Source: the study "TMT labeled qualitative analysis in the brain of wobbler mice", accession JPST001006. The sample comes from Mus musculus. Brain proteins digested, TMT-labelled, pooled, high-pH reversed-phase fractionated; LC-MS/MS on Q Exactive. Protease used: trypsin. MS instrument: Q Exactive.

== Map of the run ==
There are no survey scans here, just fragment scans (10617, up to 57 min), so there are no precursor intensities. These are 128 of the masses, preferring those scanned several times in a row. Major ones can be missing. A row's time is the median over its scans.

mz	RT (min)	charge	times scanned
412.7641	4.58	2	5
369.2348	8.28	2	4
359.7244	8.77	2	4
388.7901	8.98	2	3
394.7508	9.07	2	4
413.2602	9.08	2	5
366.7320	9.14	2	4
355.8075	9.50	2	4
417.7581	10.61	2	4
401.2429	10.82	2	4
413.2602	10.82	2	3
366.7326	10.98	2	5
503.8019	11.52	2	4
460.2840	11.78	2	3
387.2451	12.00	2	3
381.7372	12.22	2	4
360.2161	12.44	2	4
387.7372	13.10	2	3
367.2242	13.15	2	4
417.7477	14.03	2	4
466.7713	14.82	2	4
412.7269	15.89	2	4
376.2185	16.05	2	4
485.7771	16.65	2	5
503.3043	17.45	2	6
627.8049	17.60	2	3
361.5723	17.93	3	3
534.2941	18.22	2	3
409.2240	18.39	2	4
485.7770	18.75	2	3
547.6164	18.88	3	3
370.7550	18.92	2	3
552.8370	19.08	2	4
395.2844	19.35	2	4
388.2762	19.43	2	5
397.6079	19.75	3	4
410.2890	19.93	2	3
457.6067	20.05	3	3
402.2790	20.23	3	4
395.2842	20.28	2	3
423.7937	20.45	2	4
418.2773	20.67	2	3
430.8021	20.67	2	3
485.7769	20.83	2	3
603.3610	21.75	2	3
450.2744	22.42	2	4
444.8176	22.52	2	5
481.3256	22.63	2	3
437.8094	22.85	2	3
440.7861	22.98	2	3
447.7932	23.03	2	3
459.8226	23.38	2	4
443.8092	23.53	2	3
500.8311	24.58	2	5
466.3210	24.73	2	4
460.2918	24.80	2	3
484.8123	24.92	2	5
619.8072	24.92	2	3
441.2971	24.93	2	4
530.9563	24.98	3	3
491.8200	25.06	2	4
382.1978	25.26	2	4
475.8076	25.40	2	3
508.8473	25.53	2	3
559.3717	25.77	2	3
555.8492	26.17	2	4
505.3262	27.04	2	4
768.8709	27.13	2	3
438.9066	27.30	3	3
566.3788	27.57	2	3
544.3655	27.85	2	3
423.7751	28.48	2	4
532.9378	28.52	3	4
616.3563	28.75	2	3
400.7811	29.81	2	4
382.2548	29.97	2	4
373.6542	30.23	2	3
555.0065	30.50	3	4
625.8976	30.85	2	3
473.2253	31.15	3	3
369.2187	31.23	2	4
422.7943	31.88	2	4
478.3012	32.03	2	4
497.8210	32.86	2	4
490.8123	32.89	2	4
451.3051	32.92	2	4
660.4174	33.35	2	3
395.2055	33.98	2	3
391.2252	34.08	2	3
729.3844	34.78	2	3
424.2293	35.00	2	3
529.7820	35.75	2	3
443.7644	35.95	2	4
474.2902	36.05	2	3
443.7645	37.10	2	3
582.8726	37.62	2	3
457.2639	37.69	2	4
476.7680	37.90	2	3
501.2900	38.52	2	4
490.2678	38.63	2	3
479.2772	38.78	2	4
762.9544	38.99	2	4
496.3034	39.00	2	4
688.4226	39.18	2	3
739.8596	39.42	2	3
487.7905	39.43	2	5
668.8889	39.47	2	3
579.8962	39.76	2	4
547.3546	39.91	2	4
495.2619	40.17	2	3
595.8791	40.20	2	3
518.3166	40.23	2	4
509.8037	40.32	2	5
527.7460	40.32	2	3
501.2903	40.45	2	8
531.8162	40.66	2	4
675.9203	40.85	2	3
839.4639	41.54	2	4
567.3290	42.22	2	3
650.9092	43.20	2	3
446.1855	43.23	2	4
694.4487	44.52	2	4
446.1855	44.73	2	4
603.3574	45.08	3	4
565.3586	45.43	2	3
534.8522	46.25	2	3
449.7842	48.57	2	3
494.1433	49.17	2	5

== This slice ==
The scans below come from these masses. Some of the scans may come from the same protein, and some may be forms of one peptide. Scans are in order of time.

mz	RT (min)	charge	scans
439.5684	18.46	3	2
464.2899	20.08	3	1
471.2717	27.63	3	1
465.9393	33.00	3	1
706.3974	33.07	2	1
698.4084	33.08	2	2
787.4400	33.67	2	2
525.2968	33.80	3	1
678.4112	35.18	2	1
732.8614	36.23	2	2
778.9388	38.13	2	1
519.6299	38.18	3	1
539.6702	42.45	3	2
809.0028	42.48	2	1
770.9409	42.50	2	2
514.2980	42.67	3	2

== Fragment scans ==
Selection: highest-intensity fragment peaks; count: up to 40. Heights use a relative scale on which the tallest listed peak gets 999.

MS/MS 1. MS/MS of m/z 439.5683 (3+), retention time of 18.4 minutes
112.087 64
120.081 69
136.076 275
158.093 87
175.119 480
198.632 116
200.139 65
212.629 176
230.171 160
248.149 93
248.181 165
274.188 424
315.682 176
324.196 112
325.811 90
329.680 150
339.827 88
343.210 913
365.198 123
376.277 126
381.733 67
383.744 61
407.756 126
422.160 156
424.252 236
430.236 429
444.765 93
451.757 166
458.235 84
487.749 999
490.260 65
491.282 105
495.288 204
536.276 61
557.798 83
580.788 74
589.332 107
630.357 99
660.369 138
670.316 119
Leading candidate: [TMT6plex]-NFRPDDPAR
Probability: 99%
From: Dynamin-1 (Dnm1, P39053)
Matched peaks:
mz,ion
175.119,y1 +R
343.210,y3 +PA
458.235,y4 +D
670.316,y6 +PD
491.282,b2 +[TMT6plex]-NF
324.196,b3 2+ +R
430.236,b5 2+ +PD
487.749,b6 2+ +D
536.276,b7 2+ +P
158.093,y1-NH3
630.357,b3-NH3
315.682,b3-NH3 2+
112.087,imm R-NH3
120.081,imm F
230.171,whole tag

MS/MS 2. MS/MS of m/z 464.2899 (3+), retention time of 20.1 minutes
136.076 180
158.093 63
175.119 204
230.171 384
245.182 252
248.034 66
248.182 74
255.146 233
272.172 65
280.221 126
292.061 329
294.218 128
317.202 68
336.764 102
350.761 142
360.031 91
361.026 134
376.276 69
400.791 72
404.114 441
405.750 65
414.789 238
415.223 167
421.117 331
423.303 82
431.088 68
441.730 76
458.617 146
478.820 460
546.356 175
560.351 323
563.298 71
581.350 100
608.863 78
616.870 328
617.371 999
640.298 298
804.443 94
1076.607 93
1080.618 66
Leading candidate: [TMT6plex]-K[TMT6plex]LQQYPR
Probability: 99%
From: Dynamin-1 (Dnm1, P39053)
Matched peaks:
mz,ion
175.119,y1 +R
272.172,y2 +P
563.298,y4 +QY
804.443,y6 +LQ
294.218,b1 2+ +[TMT6plex]-K[TMT6plex]
350.761,b2 2+ +L
414.789,b3 2+ +Q
478.820,b4 2+ +Q
560.351,b5 2+ +Y
158.093,y1-NH3
255.146,y2-NH3
458.617,parent-NH3 3+
136.076,imm Y
230.171,whole tag

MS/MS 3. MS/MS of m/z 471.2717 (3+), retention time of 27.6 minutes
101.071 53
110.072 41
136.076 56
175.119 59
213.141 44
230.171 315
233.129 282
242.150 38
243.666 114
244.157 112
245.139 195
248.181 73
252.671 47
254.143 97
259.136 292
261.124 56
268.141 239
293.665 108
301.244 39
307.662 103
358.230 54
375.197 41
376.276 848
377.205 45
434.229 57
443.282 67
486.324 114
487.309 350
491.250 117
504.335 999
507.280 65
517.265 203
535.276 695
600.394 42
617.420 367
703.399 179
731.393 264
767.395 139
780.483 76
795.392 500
Leading candidate: [TMT6plex]-M[Oxidation]GTPYLQK[TMT6plex]
Probability: 99%
From: Dynamin-1 (Dnm1, P39053)
Matched peaks:
mz,ion
376.276,y1 +K[TMT6plex]
504.335,y2 +Q
252.671,y2 2+
617.420,y3 +L
780.483,y4 +Y
377.205,b1 +[TMT6plex]-M[Oxidation]
434.229,b2 +G
535.276,b3 +T
795.392,b5 +PY
486.324,y2-H2O
487.309,y2-NH3
244.157,y2-NH3 2+
600.394,y3-NH3
517.265,b3-H2O
731.393,b5-CH4SO
507.280,a3
767.395,a5
233.129,internal PY-CO
242.150,internal LQ
261.124,internal PY
101.071,imm Q
136.076,imm Y
230.171,whole tag

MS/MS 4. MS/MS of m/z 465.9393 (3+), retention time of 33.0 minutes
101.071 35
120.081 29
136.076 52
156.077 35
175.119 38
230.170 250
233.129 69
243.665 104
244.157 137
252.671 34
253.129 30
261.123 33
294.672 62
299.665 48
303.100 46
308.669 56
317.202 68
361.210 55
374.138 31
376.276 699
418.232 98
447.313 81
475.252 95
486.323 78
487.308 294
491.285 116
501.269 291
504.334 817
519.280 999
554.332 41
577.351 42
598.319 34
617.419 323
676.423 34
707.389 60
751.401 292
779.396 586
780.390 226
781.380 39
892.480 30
Relative to scan 3, the neutral mass is about 16.00 Da lighter. Recurring here: scan 3's y1, y2, y2 2+ and y3. Shifted by that mass: that scan's b1 to 361.210, b2 to 418.232, b3 to 519.280, b5 to 779.396.
Leading candidate: [TMT6plex]-MGTPYLQK[TMT6plex]
Probability: 99%
From: Dynamin-1 (Dnm1, P39053)
Matched peaks:
mz,ion
376.276,y1 +K[TMT6plex]
504.334,y2 +Q
252.671,y2 2+
617.419,y3 +L
361.210,b1 +[TMT6plex]-M
418.232,b2 +G
519.280,b3 +T
779.396,b5 +PY
892.480,b6 +L
486.323,y2-H2O
487.308,y2-NH3
244.157,y2-NH3 2+
501.269,b3-H2O
598.319,b4-H2O
491.285,a3
751.401,a5
233.129,internal PY-CO
261.123,internal PY
475.252,internal TPYL
101.071,imm Q
136.076,imm Y
230.170,whole tag

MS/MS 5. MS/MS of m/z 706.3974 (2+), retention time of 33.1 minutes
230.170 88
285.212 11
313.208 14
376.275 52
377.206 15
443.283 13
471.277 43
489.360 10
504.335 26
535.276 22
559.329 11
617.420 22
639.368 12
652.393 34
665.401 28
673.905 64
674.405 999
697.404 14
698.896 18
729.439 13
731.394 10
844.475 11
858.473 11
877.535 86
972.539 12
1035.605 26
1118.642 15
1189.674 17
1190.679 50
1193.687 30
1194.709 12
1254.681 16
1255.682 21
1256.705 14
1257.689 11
The same neutral mass as scan 3, at another charge, but 5 min later. Recurring here: scan 3's b1, b3, y1, y2 and y3.
Leading candidate: [TMT6plex]-M[Oxidation]GTPYLQK[TMT6plex]
Probability: 90%
From: Dynamin-1 (Dnm1, P39053)
Matched peaks:
mz,ion
376.275,y1 +K[TMT6plex]
504.335,y2 +Q
617.420,y3 +L
877.535,y5 +PY
1035.605,y7 +GT
377.206,b1 +[TMT6plex]-M[Oxidation]
535.276,b3 +GT
471.277,b3-CH4SO
731.394,b5-CH4SO
844.475,b6-CH4SO
972.539,b7-CH4SO
674.405,parent-CH4SO 2+
697.404,parent-H2O 2+
230.170,whole tag

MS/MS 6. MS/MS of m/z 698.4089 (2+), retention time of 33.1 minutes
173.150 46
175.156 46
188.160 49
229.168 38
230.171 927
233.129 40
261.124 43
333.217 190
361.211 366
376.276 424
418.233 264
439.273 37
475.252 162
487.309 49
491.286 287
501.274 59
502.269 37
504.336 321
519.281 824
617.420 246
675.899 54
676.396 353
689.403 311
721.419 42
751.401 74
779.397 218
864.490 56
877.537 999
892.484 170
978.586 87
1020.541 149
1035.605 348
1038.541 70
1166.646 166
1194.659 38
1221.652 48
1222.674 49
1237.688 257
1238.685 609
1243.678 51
The same neutral mass as scan 4, in a different charge state and at about the same time. Recurring here: that scan's b1, b2, b3, b5, b6, y1, y2 and y3.
Leading candidate: [TMT6plex]-MGTPYLQK[TMT6plex]
Probability: 99%
From: Dynamin-1 (Dnm1, P39053)
Matched peaks:
mz,ion
376.276,y1 +K[TMT6plex]
504.336,y2 +Q
617.420,y3 +L
877.537,y5 +PY
439.273,y5 2+
978.586,y6 +T
1035.605,y7 +G
361.211,b1 +[TMT6plex]-M
418.233,b2 +G
519.281,b3 +T
779.397,b5 +PY
892.484,b6 +L
1020.541,b7 +Q
487.309,y2-NH3
501.274,b3-H2O
333.217,a1
491.286,a3
751.401,a5
864.490,a6
689.403,parent-H2O 2+
233.129,internal PY-CO
261.124,internal PY
502.269,internal PYLQ
230.171,whole tag

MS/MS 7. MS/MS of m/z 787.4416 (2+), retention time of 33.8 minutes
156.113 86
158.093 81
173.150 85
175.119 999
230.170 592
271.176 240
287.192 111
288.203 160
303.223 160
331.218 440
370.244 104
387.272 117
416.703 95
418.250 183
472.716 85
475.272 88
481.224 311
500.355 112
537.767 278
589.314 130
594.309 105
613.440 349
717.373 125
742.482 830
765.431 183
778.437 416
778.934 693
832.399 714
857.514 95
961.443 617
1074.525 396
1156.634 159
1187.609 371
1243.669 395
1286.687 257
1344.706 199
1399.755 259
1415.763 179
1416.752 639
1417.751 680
Leading candidate: [TMT6plex]-TSGNQDEILVIR
Probability: 99%
From: Dynamin-1 (Dnm1, P39053)
Matched peaks:
mz,ion
175.119,y1 +R
288.203,y2 +I
387.272,y3 +V
500.355,y4 +L
613.440,y5 +I
742.482,y6 +E
857.514,y7 +D
1156.634,y10 +GNQ
1243.669,y11 +S
331.218,b1 +[TMT6plex]-T
418.250,b2 +S
475.272,b3 +G
589.314,b4 +N
717.373,b5 +Q
832.399,b6 +D
961.443,b7 +E
1074.525,b8 +I
1187.609,b9 +L
1286.687,b10 +V
1399.755,b11 +I
158.093,y1-NH3
271.176,y2-NH3
370.244,y3-NH3
303.223,a1
778.437,parent-H2O 2+
778.934,parent-NH3 2+
230.170,whole tag

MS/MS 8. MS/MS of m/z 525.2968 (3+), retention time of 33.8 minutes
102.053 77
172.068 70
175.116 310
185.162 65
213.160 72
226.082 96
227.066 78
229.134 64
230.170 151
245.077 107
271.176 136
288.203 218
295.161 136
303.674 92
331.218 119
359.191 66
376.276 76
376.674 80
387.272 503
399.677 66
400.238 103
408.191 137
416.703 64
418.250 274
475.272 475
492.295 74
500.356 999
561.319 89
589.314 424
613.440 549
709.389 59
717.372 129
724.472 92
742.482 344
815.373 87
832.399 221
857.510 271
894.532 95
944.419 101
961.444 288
The same neutral mass as scan 7, in a different charge state and at about the same time. Shared peaks include scan 7's b6, b7, y2, y3, y4, y5, y6 and y7.
Leading candidate: [TMT6plex]-TSGNQDEILVIR
Probability: 99%
From: Dynamin-1 (Dnm1, P39053)
Matched peaks:
mz,ion
288.203,y2 +IR
387.272,y3 +V
500.356,y4 +L
613.440,y5 +I
742.482,y6 +E
857.510,y7 +D
331.218,b1 +[TMT6plex]-T
418.250,b2 +S
475.272,b3 +G
589.314,b4 +N
717.372,b5 +Q
832.399,b6 +D
961.444,b7 +E
271.176,y2-NH3
724.472,y6-H2O
400.238,b2-H2O
815.373,b6-NH3
944.419,b7-NH3
561.319,a4
213.160,internal LV
227.066,internal DE-H2O
245.077,internal DE
230.170,whole tag

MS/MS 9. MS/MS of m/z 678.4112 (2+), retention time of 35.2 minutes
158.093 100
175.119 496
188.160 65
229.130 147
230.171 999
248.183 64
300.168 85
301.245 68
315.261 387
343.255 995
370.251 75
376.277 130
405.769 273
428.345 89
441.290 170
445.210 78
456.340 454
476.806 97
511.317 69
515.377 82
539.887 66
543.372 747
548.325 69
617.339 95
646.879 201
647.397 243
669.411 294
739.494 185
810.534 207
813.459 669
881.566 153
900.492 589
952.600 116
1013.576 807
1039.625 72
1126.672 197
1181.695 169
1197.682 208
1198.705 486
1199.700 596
Leading candidate: [TMT6plex]-LLSPVAAASAAR
Probability: 99%
From: Diacylglycerol lipase-alpha (Dagla, Q6WQJ1)
Matched peaks:
mz,ion
175.119,y1 +R
617.339,y7
813.459,y9 +PV
900.492,y10 +S
1013.576,y11 +L
343.255,b1 +[TMT6plex]-L
456.340,b2 +L
543.372,b3 +S
739.494,b5 +PV
810.534,b6 +A
881.566,b7 +A
952.600,b8 +A
158.093,y1-NH3
229.130,y2-NH3
300.168,y3-NH3
315.261,a1
428.345,a2
515.377,a3
669.411,parent-H2O 2+
230.171,whole tag

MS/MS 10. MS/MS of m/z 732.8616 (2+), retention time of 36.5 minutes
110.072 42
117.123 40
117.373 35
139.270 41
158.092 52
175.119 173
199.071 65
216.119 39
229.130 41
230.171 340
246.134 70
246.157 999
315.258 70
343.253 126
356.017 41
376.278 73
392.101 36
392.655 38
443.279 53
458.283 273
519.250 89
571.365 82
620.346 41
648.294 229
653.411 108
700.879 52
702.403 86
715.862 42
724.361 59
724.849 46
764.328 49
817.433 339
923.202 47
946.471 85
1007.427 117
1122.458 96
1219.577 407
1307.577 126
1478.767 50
Leading candidate: [TMT6plex]-LDLMDEGTDAR
Probability: 99%
From: Dynamin-1 (Dnm1, P39053) (or a close relative)
Matched peaks:
mz,ion
175.119,y1 +R
246.157,y2 +A
519.250,y5 +GTD
648.294,y6 +E
1007.427,y9 +LMD
1122.458,y10 +D
343.253,b1 +[TMT6plex]-L
458.283,b2 +D
571.365,b3 +L
702.403,b4 +M
817.433,b5 +D
946.471,b6 +E
1219.577,b9 +GTD
158.092,y1-NH3
229.130,y2-NH3
315.258,a1
724.361,parent-NH3 2+
230.171,whole tag

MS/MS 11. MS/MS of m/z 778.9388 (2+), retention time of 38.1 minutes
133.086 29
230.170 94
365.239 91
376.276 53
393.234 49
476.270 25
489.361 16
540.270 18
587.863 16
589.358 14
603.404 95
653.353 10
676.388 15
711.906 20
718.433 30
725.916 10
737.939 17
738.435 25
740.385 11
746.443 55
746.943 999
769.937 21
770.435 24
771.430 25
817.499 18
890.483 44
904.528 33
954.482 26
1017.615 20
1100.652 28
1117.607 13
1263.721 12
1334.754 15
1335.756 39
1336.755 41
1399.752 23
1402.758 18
Leading candidate: [TMT6plex]-YM[Oxidation]LSVDNLK[TMT6plex]
Probability: 99%
From: Dynamin-1 (Dnm1, P39053)
Matched peaks:
mz,ion
376.276,y1 +K[TMT6plex]
489.361,y2 +L
603.404,y3 +N
718.433,y4 +D
817.499,y5 +V
904.528,y6 +S
1017.615,y7 +L
393.234,b1 +[TMT6plex]-Y
540.270,b2 +M[Oxidation]
653.353,b3 +L
740.385,b4 +S
954.482,b6 +VD
1100.652,y8-CH4SO
476.270,b2-CH4SO
589.358,b3-CH4SO
676.388,b4-CH4SO
890.483,b6-CH4SO
1117.607,b8-CH4SO
365.239,a1
746.943,parent-CH4SO 2+
769.937,parent-H2O 2+
770.435,parent-NH3 2+
230.170,whole tag

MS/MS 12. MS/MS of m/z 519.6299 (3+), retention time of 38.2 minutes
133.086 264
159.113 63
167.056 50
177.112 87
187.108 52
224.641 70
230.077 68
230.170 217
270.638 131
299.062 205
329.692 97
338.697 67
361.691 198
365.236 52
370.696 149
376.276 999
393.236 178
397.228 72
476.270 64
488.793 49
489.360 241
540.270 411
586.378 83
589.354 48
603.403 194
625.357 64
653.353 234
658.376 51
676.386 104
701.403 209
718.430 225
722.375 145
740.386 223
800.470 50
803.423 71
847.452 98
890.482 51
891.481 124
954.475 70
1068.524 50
The same neutral mass as scan 11, in a different charge state and at about the same time. Recurring here: that scan's b2, b3, b4, b6, y1, y2, y3 and y4.
Leading candidate: [TMT6plex]-YM[Oxidation]LSVDNLK[TMT6plex]
Probability: 99%
From: Dynamin-1 (Dnm1, P39053)
Matched peaks:
mz,ion
376.276,y1 +K[TMT6plex]
489.360,y2 +L
603.403,y3 +N
718.430,y4 +D
393.236,b1 +[TMT6plex]-Y
540.270,b2 +M[Oxidation]
653.353,b3 +L
740.386,b4 +S
954.475,b6 +VD
1068.524,b7 +N
586.378,y3-NH3
701.403,y4-NH3
800.470,y5-NH3
476.270,b2-CH4SO
589.354,b3-CH4SO
676.386,b4-CH4SO
722.375,b4-H2O
890.482,b6-CH4SO
365.236,a1
625.357,a3
159.113,internal SV-CO
187.108,internal SV
230.077,internal DN
230.170,whole tag

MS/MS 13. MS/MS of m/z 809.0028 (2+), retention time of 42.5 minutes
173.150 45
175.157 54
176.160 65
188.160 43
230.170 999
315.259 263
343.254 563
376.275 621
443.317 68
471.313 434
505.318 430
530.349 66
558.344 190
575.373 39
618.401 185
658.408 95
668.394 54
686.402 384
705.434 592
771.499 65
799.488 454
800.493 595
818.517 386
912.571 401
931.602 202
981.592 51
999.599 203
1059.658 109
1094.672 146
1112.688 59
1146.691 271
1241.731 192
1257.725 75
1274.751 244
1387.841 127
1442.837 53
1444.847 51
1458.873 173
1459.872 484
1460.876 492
Leading candidate: [TMT6plex]-LQSQLLSIEK[TMT6plex]
Probability: 60%
Not ruled out: [TMT6plex]-LQSQLLSLEK[TMT6plex], probability 35%
From: Dynamin-1 (Dnm1, P39053) (or a close relative)
Matched peaks (best match):
mz,ion
376.275,y1 +K[TMT6plex]
505.318,y2 +E
618.401,y3 +I
705.434,y4 +S
818.517,y5 +L
931.602,y6 +L
1059.658,y7 +Q
1146.691,y8 +S
1274.751,y9 +Q
343.254,b1 +[TMT6plex]-L
471.313,b2 +Q
558.344,b3 +S
686.402,b4 +Q
799.488,b5 +L
912.571,b6 +L
999.599,b7 +S
1112.688,b8 +I
1241.731,b9 +E
1257.725,y9-NH3
668.394,b4-H2O
981.592,b7-H2O
1094.672,b8-H2O
315.259,a1
443.317,a2
530.349,a3
658.408,a4
800.493,parent-NH3 2+
230.170,whole tag

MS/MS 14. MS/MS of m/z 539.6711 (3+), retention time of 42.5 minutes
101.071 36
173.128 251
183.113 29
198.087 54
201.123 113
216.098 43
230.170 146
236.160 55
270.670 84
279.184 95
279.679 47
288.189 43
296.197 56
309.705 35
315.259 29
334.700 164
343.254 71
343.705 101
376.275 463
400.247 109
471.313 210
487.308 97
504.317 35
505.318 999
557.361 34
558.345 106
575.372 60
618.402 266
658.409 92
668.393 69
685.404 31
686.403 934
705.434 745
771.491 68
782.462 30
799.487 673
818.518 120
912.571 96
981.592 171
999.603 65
Leading candidate: [TMT6plex]-LQSQLLSIEK[TMT6plex]
Probability: 60%
Not ruled out: [TMT6plex]-LQSQLLSLEK[TMT6plex], probability 35%
From: Dynamin-1 (Dnm1, P39053) (or a close relative)
Matched peaks (best match):
mz,ion
376.275,y1 +K[TMT6plex]
505.318,y2 +E
618.402,y3 +I
309.705,y3 2+
705.434,y4 +S
818.518,y5 +L
343.254,b1 +[TMT6plex]-L
471.313,b2 +Q
558.345,b3 +S
686.403,b4 +Q
799.487,b5 +L
912.571,b6 +L
999.603,b7 +S
487.308,y2-H2O
668.393,b4-H2O
782.462,b5-NH3
981.592,b7-H2O
315.259,a1
658.409,a4
771.491,a5
173.128,internal LS-CO
183.113,internal LS-H2O
198.087,internal QS-H2O
201.123,internal LS
216.098,internal QS
101.071,imm Q
230.170,whole tag

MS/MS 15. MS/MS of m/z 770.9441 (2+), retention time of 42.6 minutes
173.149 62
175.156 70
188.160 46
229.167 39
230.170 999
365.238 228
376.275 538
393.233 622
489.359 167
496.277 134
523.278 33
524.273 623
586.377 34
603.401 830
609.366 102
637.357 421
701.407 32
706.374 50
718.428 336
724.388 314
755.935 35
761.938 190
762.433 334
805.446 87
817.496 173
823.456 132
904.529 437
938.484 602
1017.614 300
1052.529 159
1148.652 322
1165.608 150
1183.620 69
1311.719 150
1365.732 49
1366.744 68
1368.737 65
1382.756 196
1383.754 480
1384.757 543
Compared with scan 11, the neutral mass is about 15.99 Da lighter. Recurring here: that scan's b1, y1, y2, y3, y4, y5, y6 and y7. Shifted by that mass: scan 11's b2 to 524.273, b3 to 637.357, b4 to 724.388, b6 to 938.484.
Leading candidate: [TMT6plex]-YMLSVDNLK[TMT6plex]
Probability: 99%
From: Dynamin-1 (Dnm1, P39053)
Matched peaks:
mz,ion
376.275,y1 +K[TMT6plex]
489.359,y2 +L
603.401,y3 +N
718.428,y4 +D
817.496,y5 +V
904.529,y6 +S
1017.614,y7 +L
1148.652,y8 +M
393.233,b1 +[TMT6plex]-Y
524.273,b2 +M
637.357,b3 +L
724.388,b4 +S
823.456,b5 +V
938.484,b6 +D
1052.529,b7 +N
1165.608,b8 +L
586.377,y3-NH3
701.407,y4-NH3
706.374,b4-H2O
805.446,b5-H2O
365.238,a1
496.277,a2
609.366,a3
761.938,parent-H2O 2+
762.433,parent-NH3 2+
230.170,whole tag

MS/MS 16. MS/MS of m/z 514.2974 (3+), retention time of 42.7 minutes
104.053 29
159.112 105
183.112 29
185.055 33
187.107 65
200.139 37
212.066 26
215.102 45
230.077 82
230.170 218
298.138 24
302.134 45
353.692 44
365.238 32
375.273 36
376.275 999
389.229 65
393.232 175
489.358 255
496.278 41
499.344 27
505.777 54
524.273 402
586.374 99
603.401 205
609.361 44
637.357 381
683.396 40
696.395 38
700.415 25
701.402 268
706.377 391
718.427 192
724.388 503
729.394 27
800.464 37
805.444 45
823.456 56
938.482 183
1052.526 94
Same neutral mass as scan 15, at another charge and at about the same time. Recurring here: that scan's b4, b5, b6, b7, y1, y2, y3 and y4.
Leading candidate: [TMT6plex]-YMLSVDNLK[TMT6plex]
Probability: 99%
From: Dynamin-1 (Dnm1, P39053)
Matched peaks:
mz,ion
376.275,y1 +K[TMT6plex]
489.358,y2 +L
603.401,y3 +N
718.427,y4 +D
393.232,b1 +[TMT6plex]-Y
524.273,b2 +M
637.357,b3 +L
724.388,b4 +S
823.456,b5 +V
938.482,b6 +D
1052.526,b7 +N
586.374,y3-NH3
700.415,y4-H2O
701.402,y4-NH3
800.464,y5-NH3
706.377,b4-H2O
805.444,b5-H2O
365.238,a1
496.278,a2
609.361,a3
696.395,a4
159.112,internal SV-CO
187.107,internal SV
215.102,internal VD
230.077,internal DN
302.134,internal SVD
104.053,imm M
230.170,whole tag

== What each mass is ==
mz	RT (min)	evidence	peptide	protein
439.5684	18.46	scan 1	[TMT6plex]-NFRPDDPAR	Dnm1
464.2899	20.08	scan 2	[TMT6plex]-K[TMT6plex]LQQYPR	Dnm1
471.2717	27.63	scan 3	[TMT6plex]-M[Oxidation]GTPYLQK[TMT6plex]	Dnm1
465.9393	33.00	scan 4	[TMT6plex]-MGTPYLQK[TMT6plex]	Dnm1
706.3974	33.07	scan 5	[TMT6plex]-M[Oxidation]GTPYLQK[TMT6plex]	Dnm1
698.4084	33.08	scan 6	[TMT6plex]-MGTPYLQK[TMT6plex]	Dnm1
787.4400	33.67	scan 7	[TMT6plex]-TSGNQDEILVIR	Dnm1
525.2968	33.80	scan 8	[TMT6plex]-TSGNQDEILVIR	Dnm1
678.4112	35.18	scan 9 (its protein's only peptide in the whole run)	[TMT6plex]-LLSPVAAASAAR	Dagla (rests on one peptide)
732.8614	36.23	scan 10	[TMT6plex]-LDLMDEGTDAR	Dnm1 (or a close relative)
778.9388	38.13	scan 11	[TMT6plex]-YM[Oxidation]LSVDNLK[TMT6plex]	Dnm1
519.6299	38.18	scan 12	[TMT6plex]-YM[Oxidation]LSVDNLK[TMT6plex]	Dnm1
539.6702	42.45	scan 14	[TMT6plex]-LQSQLLSIEK[TMT6plex] (I or L uncertain)	Dnm1 (or a close relative)
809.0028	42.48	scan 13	[TMT6plex]-LQSQLLSIEK[TMT6plex] (I or L uncertain)	Dnm1 (or a close relative)
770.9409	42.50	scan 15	[TMT6plex]-YMLSVDNLK[TMT6plex]	Dnm1
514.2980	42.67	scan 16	[TMT6plex]-YMLSVDNLK[TMT6plex]	Dnm1

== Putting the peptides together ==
- Scans 1, 2, 3, 4, 5, 6, 7, 8, 10, 11, 12, 13, 14, 15 and 16: 7 peptides of Dynamin-1 (Dnm1, P39053). These scans cover residues 207-217, 272-279, 300-309, 316-324, 445-451, 511-522 and 563-571 of its 867 residues. 2 of the peptides could also come from a close relative.